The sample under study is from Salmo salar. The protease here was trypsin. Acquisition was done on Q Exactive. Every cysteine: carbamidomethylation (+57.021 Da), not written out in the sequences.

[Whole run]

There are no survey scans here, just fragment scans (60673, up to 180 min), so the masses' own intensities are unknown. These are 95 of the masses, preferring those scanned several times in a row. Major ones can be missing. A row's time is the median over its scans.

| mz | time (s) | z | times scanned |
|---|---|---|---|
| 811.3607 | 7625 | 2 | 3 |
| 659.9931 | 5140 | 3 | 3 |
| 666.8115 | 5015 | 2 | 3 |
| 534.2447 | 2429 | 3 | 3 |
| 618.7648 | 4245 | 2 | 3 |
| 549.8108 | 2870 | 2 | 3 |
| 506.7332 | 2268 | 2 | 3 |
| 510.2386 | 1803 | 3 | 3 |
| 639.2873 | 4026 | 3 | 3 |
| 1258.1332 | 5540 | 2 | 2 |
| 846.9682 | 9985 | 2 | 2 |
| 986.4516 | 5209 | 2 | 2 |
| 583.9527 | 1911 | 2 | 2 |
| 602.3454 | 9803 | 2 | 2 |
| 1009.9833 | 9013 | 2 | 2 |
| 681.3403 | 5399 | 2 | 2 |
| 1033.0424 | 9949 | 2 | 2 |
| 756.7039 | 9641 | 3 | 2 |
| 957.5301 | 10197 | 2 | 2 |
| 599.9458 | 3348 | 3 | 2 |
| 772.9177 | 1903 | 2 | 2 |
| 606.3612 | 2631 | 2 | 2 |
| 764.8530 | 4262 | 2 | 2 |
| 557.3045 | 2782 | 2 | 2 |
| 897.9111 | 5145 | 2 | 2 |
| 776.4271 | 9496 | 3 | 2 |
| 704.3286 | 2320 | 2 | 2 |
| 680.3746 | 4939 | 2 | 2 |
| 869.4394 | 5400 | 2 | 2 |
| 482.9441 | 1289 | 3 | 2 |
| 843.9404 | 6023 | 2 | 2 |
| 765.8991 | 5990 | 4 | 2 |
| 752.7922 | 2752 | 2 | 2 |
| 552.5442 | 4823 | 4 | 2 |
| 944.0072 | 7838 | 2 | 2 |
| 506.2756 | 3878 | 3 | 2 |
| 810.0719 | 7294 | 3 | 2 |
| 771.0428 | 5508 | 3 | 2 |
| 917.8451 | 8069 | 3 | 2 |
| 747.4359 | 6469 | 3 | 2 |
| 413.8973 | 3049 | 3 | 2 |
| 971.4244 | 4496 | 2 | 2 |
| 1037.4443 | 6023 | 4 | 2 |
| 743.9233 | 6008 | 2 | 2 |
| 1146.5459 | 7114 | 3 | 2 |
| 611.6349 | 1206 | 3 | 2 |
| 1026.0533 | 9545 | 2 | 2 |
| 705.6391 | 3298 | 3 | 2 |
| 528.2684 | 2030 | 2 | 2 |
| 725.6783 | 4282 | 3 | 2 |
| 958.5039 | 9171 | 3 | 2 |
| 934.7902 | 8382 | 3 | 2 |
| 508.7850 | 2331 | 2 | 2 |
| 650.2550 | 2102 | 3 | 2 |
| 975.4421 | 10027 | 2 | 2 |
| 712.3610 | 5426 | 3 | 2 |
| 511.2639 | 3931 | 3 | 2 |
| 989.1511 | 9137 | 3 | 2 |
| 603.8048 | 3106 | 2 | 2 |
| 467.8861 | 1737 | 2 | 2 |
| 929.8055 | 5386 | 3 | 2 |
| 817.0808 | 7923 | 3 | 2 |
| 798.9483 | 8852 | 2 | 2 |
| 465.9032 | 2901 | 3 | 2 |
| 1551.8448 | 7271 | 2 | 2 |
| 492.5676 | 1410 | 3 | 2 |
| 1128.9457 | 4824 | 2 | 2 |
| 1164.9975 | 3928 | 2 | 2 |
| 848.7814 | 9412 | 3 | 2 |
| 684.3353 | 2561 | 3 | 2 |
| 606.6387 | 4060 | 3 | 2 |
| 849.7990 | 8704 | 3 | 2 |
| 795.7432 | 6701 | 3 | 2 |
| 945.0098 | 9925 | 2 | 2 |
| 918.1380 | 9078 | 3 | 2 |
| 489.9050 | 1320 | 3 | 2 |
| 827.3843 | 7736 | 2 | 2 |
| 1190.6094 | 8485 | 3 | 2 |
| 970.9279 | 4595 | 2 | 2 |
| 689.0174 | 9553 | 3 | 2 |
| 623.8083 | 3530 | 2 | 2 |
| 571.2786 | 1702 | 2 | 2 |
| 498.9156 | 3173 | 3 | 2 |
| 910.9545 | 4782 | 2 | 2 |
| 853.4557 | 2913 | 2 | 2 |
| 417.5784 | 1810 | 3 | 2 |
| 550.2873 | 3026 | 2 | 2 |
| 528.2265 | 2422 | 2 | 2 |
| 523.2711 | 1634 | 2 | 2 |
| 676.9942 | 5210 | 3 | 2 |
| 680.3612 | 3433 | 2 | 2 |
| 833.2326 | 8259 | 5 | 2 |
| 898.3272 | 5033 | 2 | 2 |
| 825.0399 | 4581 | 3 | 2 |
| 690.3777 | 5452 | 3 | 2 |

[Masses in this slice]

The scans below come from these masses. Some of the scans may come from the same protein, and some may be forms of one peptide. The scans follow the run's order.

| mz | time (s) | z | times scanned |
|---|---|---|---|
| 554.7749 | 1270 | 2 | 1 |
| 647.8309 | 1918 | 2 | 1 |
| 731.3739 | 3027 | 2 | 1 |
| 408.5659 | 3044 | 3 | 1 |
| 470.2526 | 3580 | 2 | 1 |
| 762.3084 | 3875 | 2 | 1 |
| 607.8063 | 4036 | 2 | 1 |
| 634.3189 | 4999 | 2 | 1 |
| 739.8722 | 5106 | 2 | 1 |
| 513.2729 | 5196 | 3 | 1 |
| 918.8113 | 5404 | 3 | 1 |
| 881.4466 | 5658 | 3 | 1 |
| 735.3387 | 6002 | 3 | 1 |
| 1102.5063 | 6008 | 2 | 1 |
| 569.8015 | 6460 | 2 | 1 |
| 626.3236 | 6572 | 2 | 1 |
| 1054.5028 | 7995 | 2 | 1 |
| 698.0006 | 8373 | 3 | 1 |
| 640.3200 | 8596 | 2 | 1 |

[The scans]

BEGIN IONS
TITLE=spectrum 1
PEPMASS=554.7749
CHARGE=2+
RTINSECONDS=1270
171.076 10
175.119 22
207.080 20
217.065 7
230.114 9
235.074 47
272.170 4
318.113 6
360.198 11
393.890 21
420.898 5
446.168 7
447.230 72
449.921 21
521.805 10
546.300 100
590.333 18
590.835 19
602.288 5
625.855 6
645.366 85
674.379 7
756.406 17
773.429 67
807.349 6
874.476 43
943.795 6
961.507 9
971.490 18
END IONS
Peptide call: M[Oxidation]STQVVSGGAR
Match confidence: 99%
Other candidates: none found
Protein: Alpha-2-HS-glycoprotein 2 (ahsg2, A0A1S3R078)
Explained peaks: {"171.076": "b2-CH4SO", "175.119": "y1", "207.080": "a2", "217.065": "b2-H2O", "230.114": "internal TQ", "235.074": "b2", "318.113": "b3-H2O", "360.198": "y4", "446.168": "b4-H2O", "447.230": "y5", "546.300": "y6", "645.366": "y7", "756.406": "y8-NH3", "773.429": "y8", "874.476": "y9", "961.507": "y10"}

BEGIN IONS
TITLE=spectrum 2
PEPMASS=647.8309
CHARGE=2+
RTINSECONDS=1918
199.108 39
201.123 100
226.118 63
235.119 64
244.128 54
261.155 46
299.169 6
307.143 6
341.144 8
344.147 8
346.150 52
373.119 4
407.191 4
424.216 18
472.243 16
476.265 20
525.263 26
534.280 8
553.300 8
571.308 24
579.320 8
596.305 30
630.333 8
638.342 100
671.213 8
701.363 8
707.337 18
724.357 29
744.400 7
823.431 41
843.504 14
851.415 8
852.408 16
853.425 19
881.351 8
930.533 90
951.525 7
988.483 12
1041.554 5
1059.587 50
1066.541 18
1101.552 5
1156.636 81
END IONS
Peptide call: DLDKVQATYNK
Match confidence: 90%
Other candidates: none found
Protein: Heme-binding protein 1 (HEBP2, B5XAZ1)
Explained peaks: {"201.123": "a2", "244.128": "y2-NH3", "261.155": "y2", "299.169": "internal VQA", "344.147": "b3", "407.191": "y3-NH3", "424.216": "y3", "472.243": "b4", "476.265": "y8²⁺", "525.263": "y4", "553.300": "b5-H2O", "571.308": "b5", "596.305": "y5", "707.337": "y6-NH3", "724.357": "y6", "823.431": "y7", "853.425": "b8-H2O", "951.525": "y8", "1066.541": "y9"}

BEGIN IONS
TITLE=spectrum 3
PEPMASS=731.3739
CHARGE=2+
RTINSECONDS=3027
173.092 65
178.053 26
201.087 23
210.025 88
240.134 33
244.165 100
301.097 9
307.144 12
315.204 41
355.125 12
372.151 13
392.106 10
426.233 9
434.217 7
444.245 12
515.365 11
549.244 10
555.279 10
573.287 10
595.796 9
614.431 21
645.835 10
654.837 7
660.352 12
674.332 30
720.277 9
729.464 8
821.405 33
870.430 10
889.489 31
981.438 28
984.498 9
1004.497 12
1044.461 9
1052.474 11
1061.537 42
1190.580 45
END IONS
Peptide call: TAVEGDCDVVLRK
Match confidence: 99%
Other candidates: none found
Protein: Alpha-2-HS-glycoprotein 2 (ahsg2, A0A1S3R078)
Explained peaks: {"173.092": "b2", "244.165": "a3", "515.365": "y4", "595.796": "y10²⁺", "614.431": "y5", "729.464": "y6", "889.489": "y7", "1061.537": "y9", "1190.580": "y10"}

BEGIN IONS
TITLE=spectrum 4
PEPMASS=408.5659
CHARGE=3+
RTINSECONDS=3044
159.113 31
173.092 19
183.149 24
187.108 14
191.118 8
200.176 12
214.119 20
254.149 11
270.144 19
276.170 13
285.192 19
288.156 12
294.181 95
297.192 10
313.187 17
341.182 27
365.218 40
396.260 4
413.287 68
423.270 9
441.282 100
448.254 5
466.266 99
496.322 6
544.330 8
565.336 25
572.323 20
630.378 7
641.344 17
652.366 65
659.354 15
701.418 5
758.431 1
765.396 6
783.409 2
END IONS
Peptide call: KVGGVMSVTAFK
Match confidence: 99%
Other candidates: none found
Protein: Alpha-2-HS-glycoprotein 2 (ahsg2, A0A1S3R078)
Explained peaks: {"159.113": "internal SV-CO", "173.092": "internal TA", "187.108": "internal SV", "200.176": "a2", "214.119": "internal VGG", "270.144": "internal SVT-H2O", "276.170": "y2-H2O", "285.192": "b3", "288.156": "internal SVT", "294.181": "y2", "313.187": "internal VGGV", "365.218": "y3", "413.287": "a5", "423.270": "b5-H2O", "441.282": "b5", "448.254": "y4-H2O", "466.266": "y4", "544.330": "a6", "565.336": "y5", "572.323": "b6", "641.344": "b7-H2O", "652.366": "y6", "659.354": "b7", "765.396": "y7-H2O", "783.409": "y7"}

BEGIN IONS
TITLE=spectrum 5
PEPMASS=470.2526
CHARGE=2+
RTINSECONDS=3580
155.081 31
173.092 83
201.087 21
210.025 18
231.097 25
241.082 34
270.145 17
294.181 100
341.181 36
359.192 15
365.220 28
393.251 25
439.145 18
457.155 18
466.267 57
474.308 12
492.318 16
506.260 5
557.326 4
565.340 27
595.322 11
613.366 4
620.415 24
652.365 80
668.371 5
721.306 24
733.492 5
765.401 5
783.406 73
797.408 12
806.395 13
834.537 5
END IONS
Against scan 4, this peptide measures about 284.19 Da lighter. The peaks in common include scan 4's y2, y3, y4, y5, y6 and y7.
Peptide call: GVMSVTAFK
Match confidence: 99%
Other candidates: none found
Protein: Alpha-2-HS-glycoprotein 2 (ahsg2, A0A1S3R078)
Explained peaks: {"155.081": "internal TA-H2O", "173.092": "internal TA", "294.181": "y2", "359.192": "internal SVTA", "365.220": "y3", "466.267": "y4", "565.340": "y5", "652.365": "y6", "765.401": "y7-H2O", "783.406": "y7"}

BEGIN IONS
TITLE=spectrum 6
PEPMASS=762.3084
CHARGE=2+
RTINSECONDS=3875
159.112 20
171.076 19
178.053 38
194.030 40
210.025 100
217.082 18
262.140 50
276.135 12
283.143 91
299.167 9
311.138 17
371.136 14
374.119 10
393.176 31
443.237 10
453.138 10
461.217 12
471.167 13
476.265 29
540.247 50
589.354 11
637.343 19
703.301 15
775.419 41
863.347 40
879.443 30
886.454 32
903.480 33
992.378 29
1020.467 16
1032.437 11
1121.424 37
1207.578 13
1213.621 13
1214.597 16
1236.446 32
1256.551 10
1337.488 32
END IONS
Peptide call: VSTDEECYFMDK
Match confidence: 99%
Other candidates: none found
Protein: Heme-binding protein 1 (HEBP2, B5XAZ1)
Explained peaks: {"159.112": "a2", "262.140": "y2", "374.119": "internal DEE", "393.176": "y3", "453.138": "internal ECY", "471.167": "internal CYF", "540.247": "y4", "703.301": "y5", "863.347": "y6", "992.378": "y7", "1121.424": "y8", "1236.446": "y9", "1337.488": "y10"}

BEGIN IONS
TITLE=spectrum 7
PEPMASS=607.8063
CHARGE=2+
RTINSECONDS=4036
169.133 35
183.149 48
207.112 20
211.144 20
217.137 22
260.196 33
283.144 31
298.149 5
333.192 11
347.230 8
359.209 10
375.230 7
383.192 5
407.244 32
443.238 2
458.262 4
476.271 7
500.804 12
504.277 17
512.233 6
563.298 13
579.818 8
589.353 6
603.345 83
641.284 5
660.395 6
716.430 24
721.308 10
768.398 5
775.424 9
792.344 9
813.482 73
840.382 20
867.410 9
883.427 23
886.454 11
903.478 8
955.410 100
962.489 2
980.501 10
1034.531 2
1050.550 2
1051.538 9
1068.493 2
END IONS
Peptide call: YALNQIDDIK with a sodium ion in place of a proton (+21.982 Da); the site is not settled
Match confidence: 90%
Other candidates: none found
Protein: Alpha-2-HS-glycoprotein 2 (ahsg2, A0A1S3R078)
Explained peaks: {"207.112": "a2", "260.196": "y2", "512.233": "y4", "840.382": "b7", "867.410": "y7", "955.410": "b8", "962.489": "y8-H2O", "980.501": "y8", "1051.538": "y9", "1068.493": "b9"}
Probable co-eluting peptide: YFQDAIETVK (2+, m/z 607.31): y3 347.230, y4 476.271, y5 589.353, y6 660.395, y7 775.424, y8 903.478, y9 1050.550

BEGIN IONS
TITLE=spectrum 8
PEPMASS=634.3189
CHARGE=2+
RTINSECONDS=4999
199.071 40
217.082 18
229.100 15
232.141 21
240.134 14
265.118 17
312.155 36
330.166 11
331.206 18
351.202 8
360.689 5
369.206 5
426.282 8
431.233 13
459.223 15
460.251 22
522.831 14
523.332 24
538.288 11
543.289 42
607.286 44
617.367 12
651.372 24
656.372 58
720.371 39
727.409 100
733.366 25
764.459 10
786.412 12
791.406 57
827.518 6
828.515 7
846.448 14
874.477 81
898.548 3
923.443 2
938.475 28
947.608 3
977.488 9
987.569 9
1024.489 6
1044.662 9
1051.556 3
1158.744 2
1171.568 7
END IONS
Peptide call: ESLFAIM[Oxidation]EVGR
Match confidence: 99%
Other candidates: none found
Protein: Alpha-2-HS-glycoprotein 2 (ahsg2, A0A1S3R078)
Explained peaks: {"199.071": "b2-H2O", "217.082": "b2", "232.141": "y2", "312.155": "b3-H2O", "330.166": "b3", "331.206": "y3", "360.689": "y6²⁺", "459.223": "b4-H2O", "460.251": "y4", "543.289": "y5-CH4SO", "607.286": "y5", "656.372": "y6-CH4SO", "720.371": "y6", "727.409": "y7-CH4SO", "791.406": "y7", "874.477": "y8-CH4SO", "938.475": "y8", "1051.556": "y9"}

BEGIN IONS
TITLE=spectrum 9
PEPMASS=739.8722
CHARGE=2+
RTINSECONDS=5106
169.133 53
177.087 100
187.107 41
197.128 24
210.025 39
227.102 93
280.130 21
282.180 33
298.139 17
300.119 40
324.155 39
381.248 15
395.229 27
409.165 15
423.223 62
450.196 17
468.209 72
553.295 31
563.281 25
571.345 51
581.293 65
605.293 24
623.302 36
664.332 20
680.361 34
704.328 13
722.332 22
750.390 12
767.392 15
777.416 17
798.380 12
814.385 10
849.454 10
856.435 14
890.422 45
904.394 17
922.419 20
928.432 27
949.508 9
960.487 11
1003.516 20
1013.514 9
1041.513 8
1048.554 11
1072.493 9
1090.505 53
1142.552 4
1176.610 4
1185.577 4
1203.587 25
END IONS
Peptide call: EAPEPVPDSPAIVSA
Match confidence: 90%
Other candidates: none found
Protein: Alpha-2-HS-glycoprotein 2 (ahsg2, A0A1S3R078)
Explained peaks: {"177.087": "y2", "280.130": "b3-H2O", "282.180": "internal PAI", "298.139": "b3", "300.119": "internal PDS", "324.155": "internal PEP", "381.248": "internal PAIV", "423.223": "internal PEPV", "468.209": "internal PDSPA", "581.293": "internal PDSPAI", "605.293": "b6-H2O", "623.302": "b6", "856.435": "y9", "904.394": "b9-H2O", "922.419": "b9", "1072.493": "b11-H2O", "1090.505": "b11", "1185.577": "b12-H2O", "1203.587": "b12"}

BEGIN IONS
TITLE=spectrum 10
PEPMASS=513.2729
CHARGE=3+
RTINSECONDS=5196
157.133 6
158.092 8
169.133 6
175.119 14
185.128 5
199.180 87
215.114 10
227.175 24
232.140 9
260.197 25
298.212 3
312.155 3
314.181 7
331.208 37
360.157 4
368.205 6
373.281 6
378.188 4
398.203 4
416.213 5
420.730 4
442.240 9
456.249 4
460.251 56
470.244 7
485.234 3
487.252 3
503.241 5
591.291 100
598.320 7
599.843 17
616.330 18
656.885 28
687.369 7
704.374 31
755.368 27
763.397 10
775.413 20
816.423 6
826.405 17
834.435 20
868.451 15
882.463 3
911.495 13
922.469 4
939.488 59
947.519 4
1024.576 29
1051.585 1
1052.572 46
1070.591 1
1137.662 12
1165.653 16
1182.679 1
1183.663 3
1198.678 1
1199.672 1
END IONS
Against scan 8, this peptide measures about 270.17 Da heavier. Shared peaks include scan 8's y2, y3 and y4.
Peptide call: TGKESLFAIMEVGR
Match confidence: 99%
Other candidates: none found
Protein: Alpha-2-HS-glycoprotein 2 (ahsg2, A0A1S3R078)
Explained peaks: {"157.133": "internal AI-CO", "158.092": "y1-NH3", "175.119": "y1", "185.128": "internal AI", "215.114": "y2-NH3", "232.140": "y2", "314.181": "y3-NH3", "331.208": "y3", "360.157": "internal MEV", "398.203": "b4-H2O", "416.213": "b4", "442.240": "y4-H2O", "460.251": "y4", "485.234": "b5-H2O", "503.241": "b5", "591.291": "y5", "598.320": "b6-H2O", "616.330": "b6", "704.374": "y6", "763.397": "b7", "775.413": "y7", "816.423": "b8-H2O", "834.435": "b8", "947.519": "b9"}

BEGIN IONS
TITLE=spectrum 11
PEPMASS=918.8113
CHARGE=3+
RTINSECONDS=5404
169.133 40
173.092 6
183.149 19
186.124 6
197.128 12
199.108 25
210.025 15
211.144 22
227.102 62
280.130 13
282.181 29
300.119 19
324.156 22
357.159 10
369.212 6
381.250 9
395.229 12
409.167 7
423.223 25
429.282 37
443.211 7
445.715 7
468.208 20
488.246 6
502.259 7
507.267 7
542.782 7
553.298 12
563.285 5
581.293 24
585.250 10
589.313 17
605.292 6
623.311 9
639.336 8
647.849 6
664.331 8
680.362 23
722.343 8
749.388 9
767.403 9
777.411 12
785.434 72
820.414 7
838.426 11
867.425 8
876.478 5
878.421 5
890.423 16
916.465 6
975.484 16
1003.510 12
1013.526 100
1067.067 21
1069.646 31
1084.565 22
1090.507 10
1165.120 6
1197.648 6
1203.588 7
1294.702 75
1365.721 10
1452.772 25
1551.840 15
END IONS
Relative to scan 9, the neutral mass is about 1275.68 Da heavier. Shared peaks include scan 9's b11 and b12. Shifted by that mass: that scan's y2 to 1452.772 (y14 here).
Peptide call: EAPEPVPDSPAIVSAPLAPMPVCPGKK
Match confidence: 99%
Other candidates: none found
Protein: Alpha-2-HS-glycoprotein 2 (ahsg2, A0A1S3R078)
Explained peaks: {"169.133": "internal PV-CO", "173.092": "a2", "183.149": "internal PL-CO", "186.124": "internal GK", "197.128": "internal PV", "199.108": "internal PE-CO", "211.144": "internal PL", "227.102": "internal PE", "280.130": "b3-H2O", "282.181": "internal PAI", "300.119": "internal PDS", "324.156": "internal PEP", "357.159": "internal PVC", "369.212": "internal SPAI", "381.250": "internal PAIV", "409.167": "b4-H2O", "423.223": "internal PEPV", "429.282": "y4", "468.208": "internal PDSPA", "507.267": "y9²⁺", "542.782": "y10²⁺", "581.293": "internal PDSPAI", "585.250": "internal PMPVC", "589.313": "y5", "605.292": "b6-H2O", "639.336": "y12-NH3²⁺", "647.849": "y12²⁺", "785.434": "y7", "1013.526": "y9", "1084.565": "y10", "1090.507": "b11", "1197.648": "y11", "1203.588": "b12", "1294.702": "y12", "1452.772": "y14", "1551.840": "y15"}

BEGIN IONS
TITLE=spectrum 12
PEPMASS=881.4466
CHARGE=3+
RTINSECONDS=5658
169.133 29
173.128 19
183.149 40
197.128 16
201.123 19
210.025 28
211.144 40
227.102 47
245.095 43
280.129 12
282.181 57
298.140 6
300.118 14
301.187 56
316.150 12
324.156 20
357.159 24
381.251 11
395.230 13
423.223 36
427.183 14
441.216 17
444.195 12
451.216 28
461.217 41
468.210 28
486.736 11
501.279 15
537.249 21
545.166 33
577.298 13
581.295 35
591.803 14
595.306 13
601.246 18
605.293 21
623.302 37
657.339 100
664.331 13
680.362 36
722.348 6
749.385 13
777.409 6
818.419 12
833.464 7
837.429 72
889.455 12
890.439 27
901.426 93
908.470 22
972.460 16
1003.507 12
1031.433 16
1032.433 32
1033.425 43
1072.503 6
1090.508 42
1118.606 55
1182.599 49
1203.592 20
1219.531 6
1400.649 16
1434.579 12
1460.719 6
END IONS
Against scan 11, this peptide measures about 112.09 Da lighter. Shared peaks include scan 11's b11 and b12. Shifted by that mass, divided by the ion's charge: scan 11's y9 to 901.426 (y8 here), y9²⁺ to 451.216 (y8²⁺ here), y10 to 972.460 (y9 here), y10²⁺ to 486.736 (y9²⁺ here), y12 to 1182.599 (y11 here).
Peptide call: EAPEPVPDSPAIVSAPLAPM[Oxidation]PVCPGK
Match confidence: 90%
Other candidates: none found
Protein: Alpha-2-HS-glycoprotein 2 (ahsg2, A0A1S3R078)
Explained peaks: {"280.129": "b3-H2O", "282.181": "internal PAI", "298.140": "b3", "300.118": "internal PDS", "301.187": "y3", "324.156": "internal PEP", "357.159": "internal PVC", "381.251": "internal PAIV", "423.223": "internal PEPV", "427.183": "b4", "441.216": "internal PM[Oxidation]PV", "444.195": "y4-NH3", "451.216": "y8²⁺", "461.217": "y4", "468.210": "internal PDSPA", "486.736": "y9²⁺", "581.295": "internal PDSPAI", "591.803": "y11²⁺", "595.306": "a6", "601.246": "internal PM[Oxidation]PVC", "605.293": "b6-H2O", "623.302": "b6", "657.339": "y6", "837.429": "y8-CH4SO", "901.426": "y8", "908.470": "y9-CH4SO", "972.460": "y9", "1072.503": "b11-H2O", "1090.508": "b11", "1118.606": "y11-CH4SO", "1182.599": "y11", "1203.592": "b12", "1460.719": "b15"}

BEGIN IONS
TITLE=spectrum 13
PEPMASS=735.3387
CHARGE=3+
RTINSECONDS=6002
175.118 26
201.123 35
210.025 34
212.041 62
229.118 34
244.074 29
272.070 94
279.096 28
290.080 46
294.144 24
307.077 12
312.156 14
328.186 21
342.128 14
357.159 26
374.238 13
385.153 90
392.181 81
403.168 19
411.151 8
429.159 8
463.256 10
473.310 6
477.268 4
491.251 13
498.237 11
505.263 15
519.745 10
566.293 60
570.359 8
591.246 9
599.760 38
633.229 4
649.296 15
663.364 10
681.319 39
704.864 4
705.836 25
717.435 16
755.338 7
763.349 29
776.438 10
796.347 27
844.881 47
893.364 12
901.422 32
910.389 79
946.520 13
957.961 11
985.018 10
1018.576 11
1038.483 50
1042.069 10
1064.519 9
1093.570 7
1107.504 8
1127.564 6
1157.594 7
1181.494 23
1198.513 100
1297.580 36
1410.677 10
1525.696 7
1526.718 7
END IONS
Peptide call: ECLLYDLVCKNDDYEVR
Match confidence: 99%
Other candidates: none found
Protein: Heme-binding protein 1 (HEBP2, B5XAZ1)
Explained peaks: {"175.118": "y1", "201.123": "internal DL-CO", "229.118": "internal DL", "272.070": "b2-H2O", "279.096": "internal YD", "290.080": "b2", "328.186": "internal DLV", "385.153": "b3-H2O", "392.181": "internal LYD", "403.168": "b3", "491.251": "internal YDLV", "498.237": "b4-H2O", "505.263": "internal LLYD", "519.745": "y8²⁺", "566.293": "y4", "591.246": "y9-NH3²⁺", "599.760": "y9²⁺", "649.296": "y10²⁺", "681.319": "y5", "705.836": "y11²⁺", "763.349": "y12²⁺", "796.347": "y6", "844.881": "y13²⁺", "893.364": "y7-NH3", "901.422": "y14²⁺", "910.389": "y7", "957.961": "y15²⁺", "1038.483": "y8", "1181.494": "y9-NH3", "1198.513": "y9", "1297.580": "y10", "1410.677": "y11", "1525.696": "y12"}

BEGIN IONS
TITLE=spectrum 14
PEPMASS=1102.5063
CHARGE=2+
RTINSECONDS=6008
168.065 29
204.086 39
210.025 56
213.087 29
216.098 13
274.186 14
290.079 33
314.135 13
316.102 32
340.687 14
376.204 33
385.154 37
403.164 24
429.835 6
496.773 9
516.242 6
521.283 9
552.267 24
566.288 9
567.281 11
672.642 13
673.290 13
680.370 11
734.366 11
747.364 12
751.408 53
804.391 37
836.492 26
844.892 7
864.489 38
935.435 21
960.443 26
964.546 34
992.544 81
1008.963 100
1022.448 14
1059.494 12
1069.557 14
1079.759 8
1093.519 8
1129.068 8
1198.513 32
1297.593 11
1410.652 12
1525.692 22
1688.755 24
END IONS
The same neutral mass as scan 13, in a different charge state and at about the same time. The peaks in common include that scan's b2, b3, y4, y9, y10, y11 and y12.
Peptide call: ECLLYDLVCKNDDYEVR
Match confidence: 99%
Other candidates: none found
Protein: Heme-binding protein 1 (HEBP2, B5XAZ1)
Explained peaks: {"274.186": "y2", "290.079": "b2", "385.154": "b3-H2O", "403.164": "b3", "516.242": "b4", "566.288": "y4", "1198.513": "y9", "1297.593": "y10", "1410.652": "y11", "1525.692": "y12", "1688.755": "y13"}

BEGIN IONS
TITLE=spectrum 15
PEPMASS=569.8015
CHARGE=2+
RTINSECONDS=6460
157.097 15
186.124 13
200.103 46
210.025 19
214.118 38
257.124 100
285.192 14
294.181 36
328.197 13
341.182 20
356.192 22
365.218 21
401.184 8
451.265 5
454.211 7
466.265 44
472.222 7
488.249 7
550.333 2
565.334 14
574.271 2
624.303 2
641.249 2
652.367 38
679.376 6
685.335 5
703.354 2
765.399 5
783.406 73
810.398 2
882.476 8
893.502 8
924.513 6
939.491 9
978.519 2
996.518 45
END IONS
Against scan 4, this peptide measures about 85.09 Da lighter. Recurring here: that scan's y2, y3, y4, y5, y6 and y7. Shifted by that mass: scan 4's b3 to 200.103 (b2 here), b5 to 356.192 (b4 here), b7 to 574.271 (b6 here).
Peptide call: [Carbamyl]-VGGVMSVTAFK
Match confidence: 90%
Other candidates: none found
Protein: Alpha-2-HS-glycoprotein 2 (ahsg2, A0A1S3R078)
Explained peaks: {"157.097": "internal GV", "200.103": "b2", "214.118": "internal GGV", "257.124": "b3", "294.181": "y2", "328.197": "a4", "356.192": "b4", "365.218": "y3", "466.265": "y4", "565.334": "y5", "574.271": "b6", "652.367": "y6", "765.399": "y7-H2O", "783.406": "y7", "882.476": "y8", "939.491": "y9", "996.518": "y10"}

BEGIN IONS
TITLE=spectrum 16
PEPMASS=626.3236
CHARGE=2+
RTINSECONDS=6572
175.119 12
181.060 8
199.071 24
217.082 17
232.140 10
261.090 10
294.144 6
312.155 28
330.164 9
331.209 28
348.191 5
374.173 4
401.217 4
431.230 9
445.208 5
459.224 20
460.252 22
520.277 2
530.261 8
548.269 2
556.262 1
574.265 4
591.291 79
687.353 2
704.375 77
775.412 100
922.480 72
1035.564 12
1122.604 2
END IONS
Compared with scan 8, the neutral mass is about 15.99 Da lighter. Shared peaks include that scan's b2, b3, y2, y3 and y4. Moved by the same mass: that scan's y5 to 591.291, y6 to 704.375, y7 to 775.412, y8 to 922.480, y9 to 1035.564.
Peptide call: ESLFAIMEVGR
Match confidence: 99%
Other candidates: none found
Protein: Alpha-2-HS-glycoprotein 2 (ahsg2, A0A1S3R078)
Explained peaks: {"175.119": "y1", "199.071": "b2-H2O", "217.082": "b2", "232.140": "y2", "261.090": "internal ME", "312.155": "b3-H2O", "330.164": "b3", "331.209": "y3", "348.191": "internal SLF", "374.173": "internal IME", "445.208": "internal AIME", "459.224": "b4-H2O", "460.252": "y4", "520.277": "a5", "530.261": "b5-H2O", "548.269": "b5", "574.265": "y5-NH3", "591.291": "y5", "687.353": "y6-NH3", "704.375": "y6", "775.412": "y7", "922.480": "y8", "1035.564": "y9", "1122.604": "y10"}

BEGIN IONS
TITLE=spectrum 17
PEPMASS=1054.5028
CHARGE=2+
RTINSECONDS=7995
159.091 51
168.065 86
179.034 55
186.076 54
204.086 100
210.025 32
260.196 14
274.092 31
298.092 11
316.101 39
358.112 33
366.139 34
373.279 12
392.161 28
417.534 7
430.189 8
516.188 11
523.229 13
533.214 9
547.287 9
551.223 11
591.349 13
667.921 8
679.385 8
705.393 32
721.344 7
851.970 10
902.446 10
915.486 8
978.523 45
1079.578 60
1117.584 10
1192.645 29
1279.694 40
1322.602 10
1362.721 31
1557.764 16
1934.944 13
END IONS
Peptide call: SYGGWMM[Oxidation]SLTSSVNSMLLK
Match confidence: 60%
Other candidates: SYGGWM[Oxidation]MSLTSSVNSMLLK (prob. 30%)
Same sequence; the site is what is uncertain.
Protein: Heme-binding protein 1 (HEBP2, B5XAZ1)
Explained peaks for the first candidate: {"159.091": "immonium W", "260.196": "y2", "373.279": "y3", "523.229": "a5", "533.214": "b5-H2O", "551.223": "b5", "591.349": "y5", "705.393": "y6", "978.523": "y9", "1079.578": "y10", "1192.645": "y11", "1279.694": "y12", "1362.721": "y13-CH4SO", "1557.764": "y14"}

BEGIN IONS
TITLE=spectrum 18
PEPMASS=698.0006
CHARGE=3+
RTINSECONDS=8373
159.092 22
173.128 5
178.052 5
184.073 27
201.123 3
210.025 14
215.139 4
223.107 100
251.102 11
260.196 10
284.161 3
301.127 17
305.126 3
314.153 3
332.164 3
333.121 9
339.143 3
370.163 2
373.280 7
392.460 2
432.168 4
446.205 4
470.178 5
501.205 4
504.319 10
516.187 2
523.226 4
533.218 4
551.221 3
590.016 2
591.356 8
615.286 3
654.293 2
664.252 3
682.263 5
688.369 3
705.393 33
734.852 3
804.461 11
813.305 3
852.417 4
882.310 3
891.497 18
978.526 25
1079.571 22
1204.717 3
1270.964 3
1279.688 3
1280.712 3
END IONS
Peptide call: SYGGWMMSLTSSVNSMLLK
Match confidence: 99%
Other candidates: none found
Protein: Heme-binding protein 1 (HEBP2, B5XAZ1)
Explained peaks: {"159.092": "immonium W", "173.128": "internal SL-CO", "201.123": "internal SL", "215.139": "internal LT", "223.107": "a2", "251.102": "b2", "260.196": "y2", "301.127": "internal GGW", "314.153": "internal MSL-H2O", "332.164": "internal MSL", "333.121": "internal NSM", "373.280": "y3", "432.168": "internal GGWM", "446.205": "internal NSML", "504.319": "y4", "523.226": "a5", "533.218": "b5-H2O", "551.221": "b5", "591.356": "y5", "664.252": "b6-H2O", "682.263": "b6", "688.369": "y6-NH3", "705.393": "y6", "804.461": "y7", "813.305": "b7", "891.497": "y8", "978.526": "y9", "1079.571": "y10", "1279.688": "y12"}

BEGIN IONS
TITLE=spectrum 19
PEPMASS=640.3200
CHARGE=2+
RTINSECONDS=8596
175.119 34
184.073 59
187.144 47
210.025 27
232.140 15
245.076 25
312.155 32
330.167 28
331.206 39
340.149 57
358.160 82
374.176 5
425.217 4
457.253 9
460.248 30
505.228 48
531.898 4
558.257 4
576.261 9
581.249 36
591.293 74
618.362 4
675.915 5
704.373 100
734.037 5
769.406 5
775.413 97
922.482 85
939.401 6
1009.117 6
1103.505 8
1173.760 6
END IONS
Against scan 16, the neutral mass is about 27.99 Da heavier. The peaks in common include scan 16's y1, y2, y3, y4, y5, y6, y7 and y8. Moved by the same mass: that scan's b2 to 245.076, b3 to 358.160, b5 to 576.261.
Peptide call: [Formyl]-ESLFAIMEVGR
Match confidence: 85%
Other candidates: none found
Protein: Alpha-2-HS-glycoprotein 2 (ahsg2, A0A1S3R078)
Explained peaks: {"175.119": "y1", "232.140": "y2", "245.076": "b2", "330.167": "a3", "331.206": "y3", "340.149": "b3-H2O", "358.160": "b3", "374.176": "internal IME", "460.248": "y4", "505.228": "b4", "558.257": "b5-H2O", "576.261": "b5", "591.293": "y5", "704.373": "y6", "775.413": "y7", "922.482": "y8"}

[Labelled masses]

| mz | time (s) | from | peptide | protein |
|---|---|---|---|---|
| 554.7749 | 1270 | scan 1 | M[Oxidation]STQVVSGGAR | ahsg2 |
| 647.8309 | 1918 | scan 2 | DLDKVQATYNK | HEBP2 |
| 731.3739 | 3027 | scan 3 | TAVEGDCDVVLRK | ahsg2 |
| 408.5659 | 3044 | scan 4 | KVGGVMSVTAFK | ahsg2 |
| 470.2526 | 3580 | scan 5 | GVMSVTAFK | ahsg2 |
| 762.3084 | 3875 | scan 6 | VSTDEECYFMDK | HEBP2 |
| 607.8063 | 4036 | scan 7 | YALNQIDDIK and a sodium ion in place of a proton (+21.982 Da), position not fixed by the fragments | ahsg2 |
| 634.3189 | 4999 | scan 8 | ESLFAIM[Oxidation]EVGR | ahsg2 |
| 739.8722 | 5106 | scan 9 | EAPEPVPDSPAIVSA | ahsg2 |
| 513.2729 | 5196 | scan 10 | TGKESLFAIMEVGR | ahsg2 |
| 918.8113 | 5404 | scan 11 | EAPEPVPDSPAIVSAPLAPMPVCPGKK | ahsg2 |
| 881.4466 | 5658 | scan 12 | EAPEPVPDSPAIVSAPLAPM[Oxidation]PVCPGK | ahsg2 |
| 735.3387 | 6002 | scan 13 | ECLLYDLVCKNDDYEVR | HEBP2 |
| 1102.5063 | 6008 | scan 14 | ECLLYDLVCKNDDYEVR | HEBP2 |
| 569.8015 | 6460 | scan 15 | [Carbamyl]-VGGVMSVTAFK | ahsg2 |
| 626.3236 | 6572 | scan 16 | ESLFAIMEVGR | ahsg2 |
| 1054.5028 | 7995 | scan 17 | SYGGWMM[Oxidation]SLTSSVNSMLLK (site uncertain) | HEBP2 |
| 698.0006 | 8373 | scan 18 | SYGGWMMSLTSSVNSMLLK | HEBP2 |
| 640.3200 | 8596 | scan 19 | [Formyl]-ESLFAIMEVGR | ahsg2 |

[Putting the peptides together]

- Scans 1, 3, 4, 5, 7, 8, 9, 10, 11, 12, 15, 16 and 19: 11 peptides of Alpha-2-HS-glycoprotein 2 (ahsg2, A0A1S3R078). These scans cover residues 57-66, 107-130, 170-194 and 349-375 of its 378 residues.
- Scans 2, 6, 13, 14, 17 and 18: 4 peptides of Heme-binding protein 1 (HEBP2, B5XAZ1). These scans cover residues 34-50, 58-69, 150-168 and 170-180 of its 215 residues.